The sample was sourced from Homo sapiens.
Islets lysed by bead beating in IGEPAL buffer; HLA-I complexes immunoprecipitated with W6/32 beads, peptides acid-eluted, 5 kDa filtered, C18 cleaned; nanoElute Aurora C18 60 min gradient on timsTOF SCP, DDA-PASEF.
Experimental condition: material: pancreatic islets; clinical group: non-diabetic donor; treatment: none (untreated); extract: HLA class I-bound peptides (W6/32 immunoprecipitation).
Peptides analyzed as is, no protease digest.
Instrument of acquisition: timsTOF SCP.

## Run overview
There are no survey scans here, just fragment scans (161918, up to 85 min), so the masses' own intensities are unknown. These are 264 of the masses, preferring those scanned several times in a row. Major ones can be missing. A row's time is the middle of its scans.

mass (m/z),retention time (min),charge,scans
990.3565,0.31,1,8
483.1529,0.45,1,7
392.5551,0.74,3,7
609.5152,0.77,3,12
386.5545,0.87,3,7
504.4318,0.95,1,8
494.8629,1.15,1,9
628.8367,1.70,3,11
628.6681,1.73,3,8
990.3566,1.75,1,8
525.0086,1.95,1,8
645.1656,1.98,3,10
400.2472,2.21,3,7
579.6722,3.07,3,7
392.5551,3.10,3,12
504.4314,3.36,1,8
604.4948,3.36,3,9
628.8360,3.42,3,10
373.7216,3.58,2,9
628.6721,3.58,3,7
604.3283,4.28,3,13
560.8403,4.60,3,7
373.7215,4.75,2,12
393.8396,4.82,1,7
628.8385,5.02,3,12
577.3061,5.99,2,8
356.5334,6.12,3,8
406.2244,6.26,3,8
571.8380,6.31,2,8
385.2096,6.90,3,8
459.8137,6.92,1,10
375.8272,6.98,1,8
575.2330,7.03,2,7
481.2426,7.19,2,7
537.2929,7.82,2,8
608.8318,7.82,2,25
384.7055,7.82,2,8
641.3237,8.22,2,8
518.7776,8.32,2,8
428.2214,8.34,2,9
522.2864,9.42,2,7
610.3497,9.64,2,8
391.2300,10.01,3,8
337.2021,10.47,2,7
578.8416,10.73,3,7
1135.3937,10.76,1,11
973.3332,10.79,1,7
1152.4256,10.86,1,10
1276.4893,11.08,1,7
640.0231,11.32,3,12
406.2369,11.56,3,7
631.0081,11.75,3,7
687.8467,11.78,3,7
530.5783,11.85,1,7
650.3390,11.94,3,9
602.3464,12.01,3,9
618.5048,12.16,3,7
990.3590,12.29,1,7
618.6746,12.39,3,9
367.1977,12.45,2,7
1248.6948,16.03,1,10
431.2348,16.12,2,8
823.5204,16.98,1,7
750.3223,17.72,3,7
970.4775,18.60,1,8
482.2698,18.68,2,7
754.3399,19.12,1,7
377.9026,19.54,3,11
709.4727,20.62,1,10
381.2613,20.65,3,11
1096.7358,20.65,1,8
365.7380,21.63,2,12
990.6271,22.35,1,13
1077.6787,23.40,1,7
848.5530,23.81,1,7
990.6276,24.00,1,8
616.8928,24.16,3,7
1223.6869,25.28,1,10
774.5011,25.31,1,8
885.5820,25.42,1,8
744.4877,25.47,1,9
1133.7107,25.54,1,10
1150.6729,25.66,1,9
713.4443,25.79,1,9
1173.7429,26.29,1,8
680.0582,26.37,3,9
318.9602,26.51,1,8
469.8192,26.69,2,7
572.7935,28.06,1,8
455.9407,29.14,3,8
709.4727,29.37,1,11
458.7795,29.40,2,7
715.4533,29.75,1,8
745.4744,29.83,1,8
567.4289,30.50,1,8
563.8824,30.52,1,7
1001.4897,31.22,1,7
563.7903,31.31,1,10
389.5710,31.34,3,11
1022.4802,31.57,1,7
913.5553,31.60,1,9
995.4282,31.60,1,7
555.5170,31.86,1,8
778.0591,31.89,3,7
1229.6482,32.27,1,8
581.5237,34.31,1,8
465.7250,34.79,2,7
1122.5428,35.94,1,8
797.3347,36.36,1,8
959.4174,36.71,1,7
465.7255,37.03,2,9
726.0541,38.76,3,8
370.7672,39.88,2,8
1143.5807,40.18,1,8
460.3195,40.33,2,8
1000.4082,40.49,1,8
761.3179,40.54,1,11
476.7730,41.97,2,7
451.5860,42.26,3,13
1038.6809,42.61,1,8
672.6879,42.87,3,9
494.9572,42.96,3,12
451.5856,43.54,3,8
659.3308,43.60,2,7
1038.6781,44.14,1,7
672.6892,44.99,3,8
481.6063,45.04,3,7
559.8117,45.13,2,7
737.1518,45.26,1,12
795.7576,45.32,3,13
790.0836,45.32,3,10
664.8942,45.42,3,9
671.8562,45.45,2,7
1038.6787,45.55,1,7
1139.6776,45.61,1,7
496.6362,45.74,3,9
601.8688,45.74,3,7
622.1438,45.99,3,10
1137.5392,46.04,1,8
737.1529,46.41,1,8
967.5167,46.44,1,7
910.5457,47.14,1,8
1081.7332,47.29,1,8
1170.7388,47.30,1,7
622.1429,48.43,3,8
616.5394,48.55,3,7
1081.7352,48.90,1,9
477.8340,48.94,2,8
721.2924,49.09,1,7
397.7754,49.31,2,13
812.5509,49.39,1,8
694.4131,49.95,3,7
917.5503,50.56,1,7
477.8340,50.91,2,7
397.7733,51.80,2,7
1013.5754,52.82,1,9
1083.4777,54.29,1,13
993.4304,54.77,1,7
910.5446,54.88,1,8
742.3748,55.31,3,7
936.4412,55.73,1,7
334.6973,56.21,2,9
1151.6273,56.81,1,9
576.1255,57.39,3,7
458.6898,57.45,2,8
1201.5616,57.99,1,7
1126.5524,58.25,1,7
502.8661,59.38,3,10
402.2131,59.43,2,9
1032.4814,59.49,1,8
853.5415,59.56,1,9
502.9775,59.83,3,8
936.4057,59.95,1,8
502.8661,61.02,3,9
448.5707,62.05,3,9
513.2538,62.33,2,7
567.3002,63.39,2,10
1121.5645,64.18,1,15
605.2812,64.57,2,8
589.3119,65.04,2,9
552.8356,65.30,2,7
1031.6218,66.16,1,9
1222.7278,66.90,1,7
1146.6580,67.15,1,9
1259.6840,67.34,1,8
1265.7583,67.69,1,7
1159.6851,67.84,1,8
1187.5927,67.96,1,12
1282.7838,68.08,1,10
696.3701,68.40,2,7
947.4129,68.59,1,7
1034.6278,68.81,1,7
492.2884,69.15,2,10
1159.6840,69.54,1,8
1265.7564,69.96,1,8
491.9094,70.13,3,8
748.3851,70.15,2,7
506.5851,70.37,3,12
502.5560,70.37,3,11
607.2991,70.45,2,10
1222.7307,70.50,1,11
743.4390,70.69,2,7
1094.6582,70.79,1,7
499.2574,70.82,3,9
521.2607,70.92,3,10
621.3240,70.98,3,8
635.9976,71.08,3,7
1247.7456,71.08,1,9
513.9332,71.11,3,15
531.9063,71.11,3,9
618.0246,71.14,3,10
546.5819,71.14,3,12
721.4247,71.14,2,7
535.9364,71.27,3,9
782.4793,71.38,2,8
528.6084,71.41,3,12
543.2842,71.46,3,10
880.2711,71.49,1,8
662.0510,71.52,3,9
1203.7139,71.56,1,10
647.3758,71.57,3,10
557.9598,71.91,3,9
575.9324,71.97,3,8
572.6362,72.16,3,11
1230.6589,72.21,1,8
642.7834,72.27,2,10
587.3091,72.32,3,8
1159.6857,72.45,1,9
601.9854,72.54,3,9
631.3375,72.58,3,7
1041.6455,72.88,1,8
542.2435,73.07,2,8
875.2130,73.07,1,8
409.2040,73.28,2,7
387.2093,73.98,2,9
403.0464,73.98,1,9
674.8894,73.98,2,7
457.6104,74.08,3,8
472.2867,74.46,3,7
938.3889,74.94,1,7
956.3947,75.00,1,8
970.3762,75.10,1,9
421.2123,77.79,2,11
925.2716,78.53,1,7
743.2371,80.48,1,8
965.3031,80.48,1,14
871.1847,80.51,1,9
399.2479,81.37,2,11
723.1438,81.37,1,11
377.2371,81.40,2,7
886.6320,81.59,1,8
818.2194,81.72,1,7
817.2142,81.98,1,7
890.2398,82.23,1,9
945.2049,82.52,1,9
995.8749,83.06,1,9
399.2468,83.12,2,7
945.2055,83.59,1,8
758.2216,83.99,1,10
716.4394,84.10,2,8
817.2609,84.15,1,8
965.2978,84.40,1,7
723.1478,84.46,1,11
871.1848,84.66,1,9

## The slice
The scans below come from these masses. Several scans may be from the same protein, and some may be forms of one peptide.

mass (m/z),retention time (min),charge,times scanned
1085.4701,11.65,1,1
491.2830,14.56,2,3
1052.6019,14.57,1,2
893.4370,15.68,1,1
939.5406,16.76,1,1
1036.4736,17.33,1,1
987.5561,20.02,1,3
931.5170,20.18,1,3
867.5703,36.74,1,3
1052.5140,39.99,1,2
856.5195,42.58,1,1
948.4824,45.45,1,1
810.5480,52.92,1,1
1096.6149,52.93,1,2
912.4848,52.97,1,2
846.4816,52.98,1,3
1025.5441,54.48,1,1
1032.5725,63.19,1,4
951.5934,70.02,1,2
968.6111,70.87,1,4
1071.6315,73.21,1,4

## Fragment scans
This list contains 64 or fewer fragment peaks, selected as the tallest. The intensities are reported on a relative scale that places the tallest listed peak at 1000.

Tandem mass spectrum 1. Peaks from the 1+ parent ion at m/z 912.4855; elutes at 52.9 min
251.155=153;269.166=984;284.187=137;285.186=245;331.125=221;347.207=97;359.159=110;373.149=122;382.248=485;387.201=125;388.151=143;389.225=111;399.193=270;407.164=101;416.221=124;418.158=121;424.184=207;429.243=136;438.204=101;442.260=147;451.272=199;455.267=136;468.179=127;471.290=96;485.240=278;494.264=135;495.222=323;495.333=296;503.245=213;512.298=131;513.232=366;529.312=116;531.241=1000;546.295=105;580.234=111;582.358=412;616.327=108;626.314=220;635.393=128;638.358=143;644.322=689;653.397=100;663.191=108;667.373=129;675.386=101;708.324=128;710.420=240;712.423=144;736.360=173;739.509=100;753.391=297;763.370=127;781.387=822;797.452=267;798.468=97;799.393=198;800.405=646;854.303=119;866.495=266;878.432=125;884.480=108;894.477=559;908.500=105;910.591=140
Match: DSGASLLHL - 99%
Source protein: Receptor-interacting serine/threonine-protein kinase 4 (RIPK4, P57078)
Peak annotations:
251.155: y2-H2O
269.166: y2
331.125: b4
382.248: y3
418.158: b5
451.272: internal-SLLH
495.333: y4
503.245: a6
513.232: b6-H2O
531.241: b6
582.358: y5
616.327: a7
626.314: b7-H2O
635.393: y6-H2O
644.322: b7
653.397: y6
710.420: y7
753.391: a8
763.370: b8-H2O
781.387: b8
797.452: y8
798.468: y8 M+1
894.477: p-H2O

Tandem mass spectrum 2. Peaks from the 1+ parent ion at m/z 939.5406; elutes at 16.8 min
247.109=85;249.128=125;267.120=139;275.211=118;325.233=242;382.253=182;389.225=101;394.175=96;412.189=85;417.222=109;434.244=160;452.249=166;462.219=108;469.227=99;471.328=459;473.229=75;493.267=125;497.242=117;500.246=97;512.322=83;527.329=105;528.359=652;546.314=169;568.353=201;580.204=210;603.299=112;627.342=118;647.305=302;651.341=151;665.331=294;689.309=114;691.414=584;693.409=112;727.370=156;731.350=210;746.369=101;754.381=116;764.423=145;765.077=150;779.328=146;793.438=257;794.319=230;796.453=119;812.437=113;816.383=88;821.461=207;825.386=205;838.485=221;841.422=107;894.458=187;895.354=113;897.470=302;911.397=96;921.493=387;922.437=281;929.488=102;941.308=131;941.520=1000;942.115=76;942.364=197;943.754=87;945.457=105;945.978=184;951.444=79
Match: TFYGPVKK - 99%
Source protein: Cullin-3 (CUL3, Q13618)
Peak annotations:
249.128: b2
275.211: y2
382.253: internal-GPVK
412.189: b3
417.222: internal-YGPV
469.227: b4
471.328: y4
528.359: y5
647.305: b6-H2O
665.331: b6
691.414: y6
793.438: b7
821.461: y7-NH3
838.485: y7
921.493: p-H2O

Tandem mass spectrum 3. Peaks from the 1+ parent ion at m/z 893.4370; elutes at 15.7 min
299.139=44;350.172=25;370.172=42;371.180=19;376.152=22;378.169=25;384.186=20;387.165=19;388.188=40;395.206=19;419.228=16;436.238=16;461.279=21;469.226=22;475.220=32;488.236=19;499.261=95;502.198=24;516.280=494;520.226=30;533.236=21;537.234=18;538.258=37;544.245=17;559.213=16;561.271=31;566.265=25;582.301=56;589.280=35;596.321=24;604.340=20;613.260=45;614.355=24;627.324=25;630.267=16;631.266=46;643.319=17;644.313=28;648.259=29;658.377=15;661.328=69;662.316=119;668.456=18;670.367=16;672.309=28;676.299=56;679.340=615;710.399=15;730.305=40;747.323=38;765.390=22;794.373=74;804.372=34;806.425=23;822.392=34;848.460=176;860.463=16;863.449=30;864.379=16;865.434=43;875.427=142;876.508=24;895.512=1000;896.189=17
Match: VDYPNSAK - 99%
Source protein: 18S rRNA (guanine-N(7))-methyltransferase (BUD23, O43709)
Peak annotations:
299.139: internal-PNS
350.172: a3
370.172: internal-PNSA
371.180: internal-PNSA M+1
376.152: internal-DYP
378.169: b3
419.228: y4
475.220: b4
499.261: y5-NH3
516.280: y5
661.328: y6-H2O
662.316: y6-NH3
676.299: b6
679.340: y6
730.305: b7-NH3
794.373: y7
875.427: p-H2O

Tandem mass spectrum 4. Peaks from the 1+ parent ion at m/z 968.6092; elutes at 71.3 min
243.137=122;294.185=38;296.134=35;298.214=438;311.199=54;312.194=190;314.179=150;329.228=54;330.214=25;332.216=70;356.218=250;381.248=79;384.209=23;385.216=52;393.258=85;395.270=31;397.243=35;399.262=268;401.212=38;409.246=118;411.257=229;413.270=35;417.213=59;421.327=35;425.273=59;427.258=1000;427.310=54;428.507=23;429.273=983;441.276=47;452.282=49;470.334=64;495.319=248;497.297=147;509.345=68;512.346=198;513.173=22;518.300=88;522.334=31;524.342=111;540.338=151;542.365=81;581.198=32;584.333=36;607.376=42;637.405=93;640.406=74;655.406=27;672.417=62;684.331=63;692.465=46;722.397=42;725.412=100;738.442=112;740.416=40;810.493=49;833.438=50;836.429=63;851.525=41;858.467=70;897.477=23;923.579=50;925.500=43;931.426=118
Match: ALLEIPLTV - 90% / EALLLPLTV - 5%
The fragments do not clearly separate these candidates.
Source protein: Alpha-2-macroglobulin (A2M, P01023)
Peak annotations (top candidate):
243.137: internal-LE
294.185: internal-PLT-H2O
298.214: b3
312.194: internal-PLT
332.216: y3
356.218: internal-LLE
399.262: a4
409.246: b4-H2O
411.257: y4-H2O
425.273: internal-IPLT
427.258: b4
429.273: y4
512.346: a5
522.334: b5-H2O
524.342: y5-H2O
540.338: b5
542.365: y5
637.405: b6
851.525: b8

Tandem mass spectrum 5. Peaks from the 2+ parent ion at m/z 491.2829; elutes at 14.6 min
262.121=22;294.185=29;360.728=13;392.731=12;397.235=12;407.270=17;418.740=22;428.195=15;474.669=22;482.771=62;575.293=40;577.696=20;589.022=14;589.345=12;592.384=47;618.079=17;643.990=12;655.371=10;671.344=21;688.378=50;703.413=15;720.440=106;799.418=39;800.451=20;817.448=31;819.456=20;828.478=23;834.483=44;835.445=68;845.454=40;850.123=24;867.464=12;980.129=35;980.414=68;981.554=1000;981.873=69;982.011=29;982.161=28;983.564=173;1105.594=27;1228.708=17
Match: FNQGKIFK - 99%
Source protein: Elongation factor 1-gamma (EEF1G, P26641)
Peak annotations:
262.121: b2
294.185: y2
360.728: y6++
407.270: y3
482.771: p-NH3++
575.293: b5
592.384: y5
671.344: b6-NH3
688.378: b6
703.413: y6-NH3
720.440: y6
817.448: b7-H2O
834.483: y7
835.445: b7
981.554: p

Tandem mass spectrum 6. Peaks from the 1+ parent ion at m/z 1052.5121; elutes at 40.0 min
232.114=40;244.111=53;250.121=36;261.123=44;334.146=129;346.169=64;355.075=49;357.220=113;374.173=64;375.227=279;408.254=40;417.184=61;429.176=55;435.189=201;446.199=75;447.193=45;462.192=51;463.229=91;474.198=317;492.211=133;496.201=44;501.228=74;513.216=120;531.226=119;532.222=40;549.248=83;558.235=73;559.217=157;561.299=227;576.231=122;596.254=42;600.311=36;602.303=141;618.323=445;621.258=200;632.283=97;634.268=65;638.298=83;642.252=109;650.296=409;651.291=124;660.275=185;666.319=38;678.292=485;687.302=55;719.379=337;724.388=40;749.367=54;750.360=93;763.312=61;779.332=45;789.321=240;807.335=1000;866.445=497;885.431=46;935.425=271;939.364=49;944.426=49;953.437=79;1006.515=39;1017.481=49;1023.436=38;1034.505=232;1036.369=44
Match: GEFTGWEKV - 99%
Source protein: Receptor-interacting serine/threonine-protein kinase 4 (RIPK4, P57078)
Peak annotations:
244.111: internal-GW
334.146: b3
357.220: y3-H2O
375.227: y3
417.184: b4-H2O
435.189: b4
474.198: b5-H2O
492.211: b5
561.299: y4
600.311: y5-H2O
618.323: y5
650.296: a6
651.291: a6 M+1
660.275: b6-H2O
678.292: b6
719.379: y6
779.332: a7
789.321: b7-H2O
807.335: b7
866.445: y7
935.425: b8
1034.505: p-H2O

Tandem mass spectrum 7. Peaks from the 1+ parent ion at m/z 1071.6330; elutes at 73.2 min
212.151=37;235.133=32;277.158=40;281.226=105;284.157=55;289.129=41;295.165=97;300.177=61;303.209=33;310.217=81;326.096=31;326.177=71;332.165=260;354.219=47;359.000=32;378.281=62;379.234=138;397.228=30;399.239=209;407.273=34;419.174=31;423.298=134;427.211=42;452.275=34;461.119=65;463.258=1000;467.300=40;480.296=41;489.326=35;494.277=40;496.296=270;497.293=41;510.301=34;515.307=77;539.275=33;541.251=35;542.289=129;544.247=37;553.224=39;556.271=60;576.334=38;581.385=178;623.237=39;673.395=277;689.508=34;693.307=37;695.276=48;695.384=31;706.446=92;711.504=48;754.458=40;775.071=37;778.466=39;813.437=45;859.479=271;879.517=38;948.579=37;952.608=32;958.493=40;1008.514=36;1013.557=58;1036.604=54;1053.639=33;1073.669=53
Match: VLWPLPAYL - 99%
Source protein: Dolichol-phosphate mannosyltransferase subunit 3 (DPM3, Q9P2X0)
Peak annotations:
277.158: y2-H2O
295.165: y2
300.177: internal-LW
332.165: internal-PAY
379.234: internal-PLPA
397.228: internal-LWP
399.239: b3
463.258: y4
494.277: internal-WPLP
496.296: b4
497.293: b4 M+1
576.334: y5
673.395: y6
706.446: b6
859.479: y7
1053.639: p-H2O

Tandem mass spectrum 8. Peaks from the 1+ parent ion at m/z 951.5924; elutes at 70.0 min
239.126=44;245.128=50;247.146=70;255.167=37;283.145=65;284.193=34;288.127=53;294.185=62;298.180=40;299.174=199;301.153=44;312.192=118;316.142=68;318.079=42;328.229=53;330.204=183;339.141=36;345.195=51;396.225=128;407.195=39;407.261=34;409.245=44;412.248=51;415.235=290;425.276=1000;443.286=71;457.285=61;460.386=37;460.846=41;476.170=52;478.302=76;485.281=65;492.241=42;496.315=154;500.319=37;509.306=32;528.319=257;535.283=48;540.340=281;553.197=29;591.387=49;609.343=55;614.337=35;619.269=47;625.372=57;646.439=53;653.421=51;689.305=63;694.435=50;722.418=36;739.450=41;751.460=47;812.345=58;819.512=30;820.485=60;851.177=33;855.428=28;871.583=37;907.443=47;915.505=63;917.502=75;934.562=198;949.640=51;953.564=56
Match: NAIIPLPTI - 99%
Source protein: Eukaryotic translation initiation factor 2-alpha kinase 3 (EIF2AK3, Q9NZJ5)
Peak annotations:
299.174: b3
312.192: y3-H2O
330.204: y3
409.245: internal-PLPT
412.248: b4
425.276: y4-H2O
443.286: y4
509.306: b5
540.340: y5
653.421: y6
819.512: y8-H2O
820.485: b8
934.562: p-NH3

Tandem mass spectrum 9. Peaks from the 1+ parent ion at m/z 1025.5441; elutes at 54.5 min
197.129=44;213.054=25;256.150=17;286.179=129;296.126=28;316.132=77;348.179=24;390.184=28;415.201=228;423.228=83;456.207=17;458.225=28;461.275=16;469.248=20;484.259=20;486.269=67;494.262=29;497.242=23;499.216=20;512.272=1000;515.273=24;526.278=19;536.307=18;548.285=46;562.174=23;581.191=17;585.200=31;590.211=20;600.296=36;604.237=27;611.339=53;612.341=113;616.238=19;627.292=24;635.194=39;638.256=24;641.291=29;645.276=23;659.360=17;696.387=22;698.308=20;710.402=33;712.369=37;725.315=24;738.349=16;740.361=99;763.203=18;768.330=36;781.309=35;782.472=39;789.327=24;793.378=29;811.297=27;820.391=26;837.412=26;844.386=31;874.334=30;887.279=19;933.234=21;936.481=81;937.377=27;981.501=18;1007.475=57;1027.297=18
Match: WEVVPEPVA - 99%
Source protein: Deoxycytidine kinase (DCK, P27707)
Peak annotations:
197.129: internal-VP
286.179: y3
316.132: b2
415.201: b3
423.228: internal-VPEP
494.262: y5-H2O
512.272: y5
611.339: b5
710.402: y7
712.369: a6
740.361: b6
837.412: b7
936.481: b8

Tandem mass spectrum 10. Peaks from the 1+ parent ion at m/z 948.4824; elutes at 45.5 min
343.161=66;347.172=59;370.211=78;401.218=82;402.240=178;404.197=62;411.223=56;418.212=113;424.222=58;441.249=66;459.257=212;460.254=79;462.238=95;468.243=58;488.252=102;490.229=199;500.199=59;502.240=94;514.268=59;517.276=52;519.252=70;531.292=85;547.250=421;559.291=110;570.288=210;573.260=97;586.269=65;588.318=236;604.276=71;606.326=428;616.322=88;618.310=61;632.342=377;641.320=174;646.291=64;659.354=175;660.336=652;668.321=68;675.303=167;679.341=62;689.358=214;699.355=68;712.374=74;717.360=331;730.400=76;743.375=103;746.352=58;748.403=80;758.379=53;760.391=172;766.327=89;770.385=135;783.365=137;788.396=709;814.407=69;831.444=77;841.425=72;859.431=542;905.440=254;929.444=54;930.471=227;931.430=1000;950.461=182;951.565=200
Match: AEAAFGLGAAA - 99%
Source protein: Eukaryotic translation initiation factor 2-alpha kinase 3 (EIF2AK3, Q9NZJ5)
Peak annotations:
343.161: b4
347.172: internal-AAFG
402.240: y5
459.257: y6
460.254: y6 M+1
462.238: a5
490.229: b5
519.252: a6
547.250: b6
606.326: y7
632.342: a7
660.336: b7
689.358: a8
699.355: b8-H2O
717.360: b8
748.403: y9
760.391: a9
770.385: b9-H2O
788.396: b9
831.444: a10
841.425: b10-H2O
859.431: b10
930.471: p-H2O

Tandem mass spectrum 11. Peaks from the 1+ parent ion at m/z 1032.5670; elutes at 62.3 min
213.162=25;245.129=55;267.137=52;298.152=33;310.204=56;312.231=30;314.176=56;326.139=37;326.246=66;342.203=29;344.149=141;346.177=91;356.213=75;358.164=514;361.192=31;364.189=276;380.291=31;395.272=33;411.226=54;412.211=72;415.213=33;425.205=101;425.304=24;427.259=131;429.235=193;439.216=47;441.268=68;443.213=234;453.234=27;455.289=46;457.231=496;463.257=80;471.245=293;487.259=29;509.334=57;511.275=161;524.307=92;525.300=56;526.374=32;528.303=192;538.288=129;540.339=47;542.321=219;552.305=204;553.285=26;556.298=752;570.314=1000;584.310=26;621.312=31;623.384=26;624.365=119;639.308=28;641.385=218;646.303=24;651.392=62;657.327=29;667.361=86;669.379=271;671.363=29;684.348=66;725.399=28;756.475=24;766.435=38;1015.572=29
Match: VLIEDVPFT - 99%
Source protein: Ribonuclease kappa (RNASEK, Q6P5S7)
Peak annotations:
213.162: b2
267.137: y2
326.139: internal-EDV-H2O
326.246: b3
344.149: internal-EDV
346.177: y3-H2O
358.164: internal-IED
364.189: y3
455.289: b4
457.231: internal-IEDV
463.257: y4
471.245: internal-LIED
542.321: a5
552.305: b5-H2O
570.314: b5
641.385: a6
651.392: b6-H2O
669.379: b6
766.435: b7

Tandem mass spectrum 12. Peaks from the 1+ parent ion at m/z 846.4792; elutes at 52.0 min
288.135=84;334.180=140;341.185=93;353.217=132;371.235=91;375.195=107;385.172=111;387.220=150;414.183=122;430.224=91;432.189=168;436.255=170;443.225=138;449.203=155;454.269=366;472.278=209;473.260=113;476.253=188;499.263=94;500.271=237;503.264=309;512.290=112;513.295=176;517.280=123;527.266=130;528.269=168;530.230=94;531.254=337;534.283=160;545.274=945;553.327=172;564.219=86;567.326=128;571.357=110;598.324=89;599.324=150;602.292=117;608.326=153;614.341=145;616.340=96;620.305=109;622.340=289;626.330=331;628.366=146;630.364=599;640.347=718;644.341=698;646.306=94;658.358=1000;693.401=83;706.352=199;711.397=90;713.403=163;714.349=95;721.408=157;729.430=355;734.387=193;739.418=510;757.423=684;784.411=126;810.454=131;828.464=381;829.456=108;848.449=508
Match: ILGSTWVA - 95%
Source protein: Dolichol-phosphate mannosyltransferase subunit 3 (DPM3, Q9P2X0)
Peak annotations:
353.217: b4-H2O
371.235: b4
432.189: internal-GSTW
454.269: b5-H2O
472.278: b5
476.253: y4
545.274: y5-H2O
602.292: y6-H2O
620.305: y6
630.364: a6
640.347: b6-H2O
658.358: b6
729.430: a7
739.418: b7-H2O
757.423: b7
828.464: p-H2O
829.456: p-NH3

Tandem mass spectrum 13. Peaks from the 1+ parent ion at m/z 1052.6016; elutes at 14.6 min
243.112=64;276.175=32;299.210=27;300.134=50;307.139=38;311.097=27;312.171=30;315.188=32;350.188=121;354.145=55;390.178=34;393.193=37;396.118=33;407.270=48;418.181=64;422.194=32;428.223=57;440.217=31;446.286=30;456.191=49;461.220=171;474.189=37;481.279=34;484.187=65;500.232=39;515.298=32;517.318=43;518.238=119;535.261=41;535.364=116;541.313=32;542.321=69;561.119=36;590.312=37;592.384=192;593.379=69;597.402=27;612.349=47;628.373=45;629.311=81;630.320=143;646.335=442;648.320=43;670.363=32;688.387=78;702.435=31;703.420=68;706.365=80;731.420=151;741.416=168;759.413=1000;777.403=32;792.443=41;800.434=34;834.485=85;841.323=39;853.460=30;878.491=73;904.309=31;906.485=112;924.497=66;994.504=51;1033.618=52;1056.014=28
Relative to scan 5, this peptide measures about 71.04 Da heavier. Recurring here: that scan's y3, y5 and y7. Moved by the same mass: scan 5's b5 to 646.335 (b6 here), b6 to 759.413 (b7 here), b7 to 906.485 (b8 here).
Match: AFNQGKIFK - 99%
Source protein: Elongation factor 1-gamma (EEF1G, P26641)
Peak annotations:
243.112: internal-NQ
276.175: y2-H2O
299.210: internal-GKI
300.134: internal-NQG
390.178: internal-FNQ
407.270: y3
428.223: internal-NQGK
461.220: b4
500.232: b5-H2O
518.238: b5
535.364: y4
592.384: y5
593.379: y5 M+1
629.311: b6-NH3
646.335: b6
703.420: y6-NH3
731.420: a7
741.416: b7-H2O
759.413: b7
834.485: y7
878.491: a8
906.485: b8

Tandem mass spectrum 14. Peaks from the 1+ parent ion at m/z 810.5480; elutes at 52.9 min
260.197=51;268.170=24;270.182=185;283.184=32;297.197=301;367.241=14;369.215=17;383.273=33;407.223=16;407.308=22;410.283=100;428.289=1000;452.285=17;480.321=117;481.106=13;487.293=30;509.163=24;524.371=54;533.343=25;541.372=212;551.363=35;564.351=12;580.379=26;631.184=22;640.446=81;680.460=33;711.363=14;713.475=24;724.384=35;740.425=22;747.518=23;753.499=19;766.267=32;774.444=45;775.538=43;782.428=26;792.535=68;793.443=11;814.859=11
Match: GLVLPAKL - 90% / LGVLPALK - 5%
The fragments do not clearly separate these candidates.
Source protein: Short-chain dehydrogenase/reductase 3 (DHRS3, O75911)
Peak annotations (top candidate):
260.197: y2
270.182: b3
297.197: internal-PAK
383.273: b4
410.283: y4-H2O
428.289: y4
480.321: b5
533.343: b6-H2O
541.372: y5
551.363: b6
640.446: y6
792.535: p-H2O

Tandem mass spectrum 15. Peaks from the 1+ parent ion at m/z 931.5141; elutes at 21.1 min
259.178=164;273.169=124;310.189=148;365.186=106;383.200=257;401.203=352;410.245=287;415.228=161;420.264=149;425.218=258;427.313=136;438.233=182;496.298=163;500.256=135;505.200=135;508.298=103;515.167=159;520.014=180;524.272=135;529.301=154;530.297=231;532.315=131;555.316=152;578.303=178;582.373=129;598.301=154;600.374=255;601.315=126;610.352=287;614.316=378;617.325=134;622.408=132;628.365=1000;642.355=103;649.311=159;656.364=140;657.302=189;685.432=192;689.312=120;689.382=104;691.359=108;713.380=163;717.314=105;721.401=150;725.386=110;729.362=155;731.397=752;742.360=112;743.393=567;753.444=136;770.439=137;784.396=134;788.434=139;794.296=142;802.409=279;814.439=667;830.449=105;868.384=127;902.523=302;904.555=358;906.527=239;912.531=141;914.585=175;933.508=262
Match: TVAEKVDAV - 99%
Source protein: Lys-63-specific deubiquitinase BRCC36 (BRCC3, P46736)
Peak annotations:
383.200: b4-H2O
401.203: b4
529.301: b5
600.374: a6
610.352: b6-H2O
628.365: b6
642.355: y6-H2O
713.380: y7-H2O
725.386: b7-H2O
731.397: y7
743.393: b7
814.439: b8
830.449: y8

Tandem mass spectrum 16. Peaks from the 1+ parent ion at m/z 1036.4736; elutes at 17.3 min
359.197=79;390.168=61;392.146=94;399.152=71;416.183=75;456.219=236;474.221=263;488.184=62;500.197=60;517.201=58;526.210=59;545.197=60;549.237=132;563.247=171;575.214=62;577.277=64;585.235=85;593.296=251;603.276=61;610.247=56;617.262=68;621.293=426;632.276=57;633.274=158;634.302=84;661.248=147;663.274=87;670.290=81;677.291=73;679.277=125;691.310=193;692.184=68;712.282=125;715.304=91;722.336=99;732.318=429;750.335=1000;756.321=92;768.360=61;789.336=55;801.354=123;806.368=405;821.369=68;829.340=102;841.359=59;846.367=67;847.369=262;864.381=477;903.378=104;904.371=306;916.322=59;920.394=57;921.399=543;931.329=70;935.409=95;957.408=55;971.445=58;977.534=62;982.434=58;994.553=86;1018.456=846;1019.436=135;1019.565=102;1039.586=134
Match: TEKDFENGP - 99%
Source protein: Ribonuclease kappa (RNASEK, Q6P5S7)
Peak annotations:
359.197: b3
392.146: internal-DFE
399.152: y4-NH3
416.183: y4
456.219: b4-H2O
474.221: b4
563.247: y5
593.296: a5
603.276: b5-H2O
621.293: b5
661.248: y6-NH3
722.336: a6
732.318: b6-H2O
750.335: b6
789.336: y7-NH3
806.368: y7
846.367: b7-H2O
847.369: b7-NH3
864.381: b7
903.378: b8-H2O
904.371: b8-NH3
921.399: b8
935.409: y8
1018.456: p-H2O
1019.436: p-NH3

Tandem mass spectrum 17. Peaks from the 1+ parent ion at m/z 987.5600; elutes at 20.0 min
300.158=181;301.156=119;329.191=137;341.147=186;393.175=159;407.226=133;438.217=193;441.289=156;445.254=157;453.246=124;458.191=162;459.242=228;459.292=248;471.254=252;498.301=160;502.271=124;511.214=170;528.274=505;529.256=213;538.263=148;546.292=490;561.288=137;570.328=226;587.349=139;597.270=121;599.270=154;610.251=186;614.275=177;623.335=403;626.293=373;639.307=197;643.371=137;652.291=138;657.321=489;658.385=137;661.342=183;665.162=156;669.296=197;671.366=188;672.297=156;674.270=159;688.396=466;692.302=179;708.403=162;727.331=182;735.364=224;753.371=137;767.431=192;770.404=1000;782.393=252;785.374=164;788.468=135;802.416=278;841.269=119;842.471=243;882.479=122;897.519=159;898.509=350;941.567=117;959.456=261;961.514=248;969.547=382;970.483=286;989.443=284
Match: AEVTQQLKA - 99%
Source protein: Cullin-3 (CUL3, Q13618)
Peak annotations:
300.158: b3
459.292: y4
471.254: internal-TQQL
498.301: internal-QQLK
529.256: b5
570.328: y5-NH3
587.349: y5
639.307: b6-H2O
657.321: b6
671.366: y6-NH3
688.396: y6
753.371: b7-NH3
770.404: b7
898.509: b8
969.547: p-H2O

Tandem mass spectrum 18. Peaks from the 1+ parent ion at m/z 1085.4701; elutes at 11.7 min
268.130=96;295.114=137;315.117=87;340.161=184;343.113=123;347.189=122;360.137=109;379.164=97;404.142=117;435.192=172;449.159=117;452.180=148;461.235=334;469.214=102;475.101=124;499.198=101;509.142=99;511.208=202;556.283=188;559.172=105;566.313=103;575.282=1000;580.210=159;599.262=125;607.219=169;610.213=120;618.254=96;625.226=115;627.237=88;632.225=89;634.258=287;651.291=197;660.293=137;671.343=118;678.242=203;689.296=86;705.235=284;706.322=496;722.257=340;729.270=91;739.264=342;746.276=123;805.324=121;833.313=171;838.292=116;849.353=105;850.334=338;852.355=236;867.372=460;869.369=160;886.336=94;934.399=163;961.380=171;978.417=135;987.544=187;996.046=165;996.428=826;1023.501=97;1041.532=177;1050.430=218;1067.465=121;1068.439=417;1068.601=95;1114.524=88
Match: SEYMNNKEA - 99%
Source protein: Protein Red (IK, Q13123)
Peak annotations:
295.114: internal-YM
347.189: y3
360.137: internal-MNN
461.235: y4
575.282: y5
607.219: b5-H2O
625.226: b5
689.296: y6-NH3
706.322: y6
722.257: b6-NH3
739.264: b6
849.353: b7-H2O
850.334: b7-NH3
852.355: y7-NH3
867.372: b7
869.369: y7
978.417: b8-H2O
996.428: b8
1067.465: p-H2O
1068.439: p-NH3

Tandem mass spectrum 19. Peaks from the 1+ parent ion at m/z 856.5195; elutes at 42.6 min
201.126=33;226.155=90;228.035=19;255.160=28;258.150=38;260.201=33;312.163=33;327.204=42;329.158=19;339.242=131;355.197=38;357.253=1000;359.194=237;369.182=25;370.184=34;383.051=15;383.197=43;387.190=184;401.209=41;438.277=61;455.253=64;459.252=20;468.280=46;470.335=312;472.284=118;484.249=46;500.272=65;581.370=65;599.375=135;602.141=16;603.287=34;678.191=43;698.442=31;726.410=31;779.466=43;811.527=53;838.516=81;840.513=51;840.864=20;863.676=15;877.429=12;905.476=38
Match: SAVELPKI - 99%
Source protein: Lys-63-specific deubiquitinase BRCC36 (BRCC3, P46736)
Peak annotations:
226.155: internal-PK
258.150: b3
260.201: y2
339.242: y3-H2O
357.253: y3
359.194: a4
369.182: b4-H2O
387.190: b4
468.280: internal-ELPK
470.335: y4
472.284: a5
500.272: b5
581.370: y5-H2O
599.375: y5
698.442: y6
838.516: p-H2O

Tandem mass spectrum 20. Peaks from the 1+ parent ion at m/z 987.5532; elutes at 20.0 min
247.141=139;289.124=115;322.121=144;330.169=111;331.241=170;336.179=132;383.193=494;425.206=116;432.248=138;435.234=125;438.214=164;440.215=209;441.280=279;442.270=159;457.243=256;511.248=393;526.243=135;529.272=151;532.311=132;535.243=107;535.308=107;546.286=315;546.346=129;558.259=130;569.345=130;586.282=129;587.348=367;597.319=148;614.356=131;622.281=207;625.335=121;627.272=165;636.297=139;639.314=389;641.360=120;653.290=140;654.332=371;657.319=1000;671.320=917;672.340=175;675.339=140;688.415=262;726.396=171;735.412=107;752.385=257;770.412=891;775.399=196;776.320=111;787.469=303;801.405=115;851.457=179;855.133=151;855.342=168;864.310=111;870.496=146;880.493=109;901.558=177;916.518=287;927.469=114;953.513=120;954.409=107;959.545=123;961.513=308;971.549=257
Same precursor as scan 17 and at about the same time. The peaks in common include that scan's b6, b7 and y5.
Match: AEVTQQLKA - 99%
Source protein: Cullin-3 (CUL3, Q13618)
Peak annotations:
330.169: internal-EVT
331.241: y3
383.193: b4-H2O
441.280: y4-H2O
442.270: y4-NH3
457.243: internal-VTQQ
511.248: b5-H2O
529.272: b5
587.348: y5
639.314: b6-H2O
657.319: b6
688.415: y6
752.385: b7-H2O
770.412: b7
787.469: y7
880.493: b8-H2O
916.518: y8

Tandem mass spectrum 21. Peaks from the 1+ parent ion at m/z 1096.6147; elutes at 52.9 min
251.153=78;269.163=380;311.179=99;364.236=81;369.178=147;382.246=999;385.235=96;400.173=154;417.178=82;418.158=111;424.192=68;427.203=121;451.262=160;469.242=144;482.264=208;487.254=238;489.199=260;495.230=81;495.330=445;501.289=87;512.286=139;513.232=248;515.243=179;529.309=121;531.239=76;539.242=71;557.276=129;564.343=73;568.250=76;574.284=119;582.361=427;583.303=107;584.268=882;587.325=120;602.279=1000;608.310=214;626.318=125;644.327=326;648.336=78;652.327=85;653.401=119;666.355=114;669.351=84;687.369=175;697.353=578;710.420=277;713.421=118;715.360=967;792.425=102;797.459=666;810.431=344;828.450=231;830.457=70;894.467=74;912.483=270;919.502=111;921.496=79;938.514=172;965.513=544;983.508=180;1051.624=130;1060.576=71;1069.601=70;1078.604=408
Relative to scan 1, the neutral mass is about 184.13 Da heavier. The peaks in common include scan 1's y2, y3, y4, y5, y6, y7 and y8. Shifted by that mass: that scan's b4 to 515.243 (b6 here), b5 to 602.279 (b7 here), b6 to 715.360 (b8 here), b7 to 828.450 (b9 here), b8 to 965.513 (b10 here).
Match: ALDSGASLLHL - 99%
Source protein: Receptor-interacting serine/threonine-protein kinase 4 (RIPK4, P57078)
Peak annotations:
251.153: y2-H2O
269.163: y2
364.236: y3-H2O
382.246: y3
451.262: internal-SLLH
487.254: a6
495.330: y4
515.243: b6
564.343: y5-H2O
574.284: a7
582.361: y5
584.268: b7-H2O
602.279: b7
653.401: y6
687.369: a8
697.353: b8-H2O
710.420: y7
715.360: b8
797.459: y8
810.431: b9-H2O
828.450: b9
894.467: y9-H2O
912.483: y9
965.513: b10
1078.604: p-H2O

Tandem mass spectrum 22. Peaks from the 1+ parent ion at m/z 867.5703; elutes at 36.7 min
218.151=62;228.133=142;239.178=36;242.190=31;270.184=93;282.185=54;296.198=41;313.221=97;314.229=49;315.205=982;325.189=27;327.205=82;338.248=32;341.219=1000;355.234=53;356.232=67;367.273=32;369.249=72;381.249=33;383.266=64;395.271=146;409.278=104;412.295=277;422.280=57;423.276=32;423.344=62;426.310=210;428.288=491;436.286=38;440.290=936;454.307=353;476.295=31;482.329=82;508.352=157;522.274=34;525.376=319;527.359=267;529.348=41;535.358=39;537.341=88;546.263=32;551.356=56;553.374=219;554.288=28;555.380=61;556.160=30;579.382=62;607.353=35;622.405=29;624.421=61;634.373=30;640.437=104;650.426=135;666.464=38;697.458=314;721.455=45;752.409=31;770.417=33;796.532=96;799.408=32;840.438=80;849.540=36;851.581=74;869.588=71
Match: AVGLVLPAK - 99%
Source protein: Short-chain dehydrogenase/reductase 3 (DHRS3, O75911)
Peak annotations:
218.151: y2
228.133: b3
270.184: internal-VGL
282.185: internal-LPA
313.221: a4
315.205: y3
341.219: b4
369.249: internal-VGLV
381.249: internal-VLPA
383.266: internal-GLVL
412.295: a5
422.280: b5-H2O
423.276: b5-H2O M+1
428.288: y4
440.290: b5
525.376: a6
527.359: y5
535.358: b6-H2O
553.374: b6
640.437: y6
650.426: b7
697.458: y7
721.455: b8
796.532: y8
849.540: p-H2O

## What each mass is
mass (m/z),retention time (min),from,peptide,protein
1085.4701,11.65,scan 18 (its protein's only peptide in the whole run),SEYMNNKEA,IK (rests on one peptide)
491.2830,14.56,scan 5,FNQGKIFK,EEF1G
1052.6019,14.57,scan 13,AFNQGKIFK,EEF1G
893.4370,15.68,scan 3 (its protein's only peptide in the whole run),VDYPNSAK,BUD23 (rests on one peptide)
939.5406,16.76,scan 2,TFYGPVKK,CUL3
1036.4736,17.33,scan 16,TEKDFENGP,RNASEK
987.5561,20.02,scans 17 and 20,AEVTQQLKA,CUL3
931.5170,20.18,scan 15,TVAEKVDAV,BRCC3
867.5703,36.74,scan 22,AVGLVLPAK,DHRS3
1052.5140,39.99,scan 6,GEFTGWEKV,RIPK4
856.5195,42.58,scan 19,SAVELPKI,BRCC3
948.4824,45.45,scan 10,AEAAFGLGAAA,EIF2AK3
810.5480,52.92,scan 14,GLVLPAKL,DHRS3
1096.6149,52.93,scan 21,ALDSGASLLHL,RIPK4
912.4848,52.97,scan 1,DSGASLLHL,RIPK4
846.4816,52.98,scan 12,ILGSTWVA,DPM3
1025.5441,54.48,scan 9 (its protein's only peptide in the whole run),WEVVPEPVA,DCK (rests on one peptide)
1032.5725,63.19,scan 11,VLIEDVPFT,RNASEK
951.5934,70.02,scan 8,NAIIPLPTI,EIF2AK3
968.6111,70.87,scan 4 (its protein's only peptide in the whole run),ALLEIPLTV,A2M (rests on one peptide)
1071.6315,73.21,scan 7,VLWPLPAYL,DPM3

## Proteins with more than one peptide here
- Scans 1, 6 and 21: 3 peptides of Receptor-interacting serine/threonine-protein kinase 4 (RIPK4, P57078). These scans cover residues 20-28 and 482-492 of its 832 residues.
- Scans 2, 17 and 20: 2 peptides of Cullin-3 (CUL3, Q13618). These scans cover residues 562-569 and 724-732 of its 768 residues.
- Scans 5 and 13: 2 peptides of Elongation factor 1-gamma (EEF1G, P26641). These scans cover residues 429-437 of its 437 residues.
- Scans 7 and 12: 2 peptides of Dolichol-phosphate mannosyltransferase subunit 3 (DPM3, Q9P2X0). These scans cover residues 13-20 and 37-45 of its 92 residues.
- Scans 8 and 10: 2 peptides of Eukaryotic translation initiation factor 2-alpha kinase 3 (EIF2AK3, Q9NZJ5). These scans cover residues 41-51 and 421-429 of its 1116 residues.
- Scans 11 and 16: 2 peptides of Ribonuclease kappa (RNASEK, Q6P5S7). These scans cover residues 78-94 of its 137 residues.
- Scans 14 and 22: 2 peptides of Short-chain dehydrogenase/reductase 3 (DHRS3, O75911). These scans cover residues 24-33 of its 302 residues.
- Scans 15 and 19: 2 peptides of Lys-63-specific deubiquitinase BRCC36 (BRCC3, P46736). These scans cover residues 61-69 and 231-238 of its 316 residues.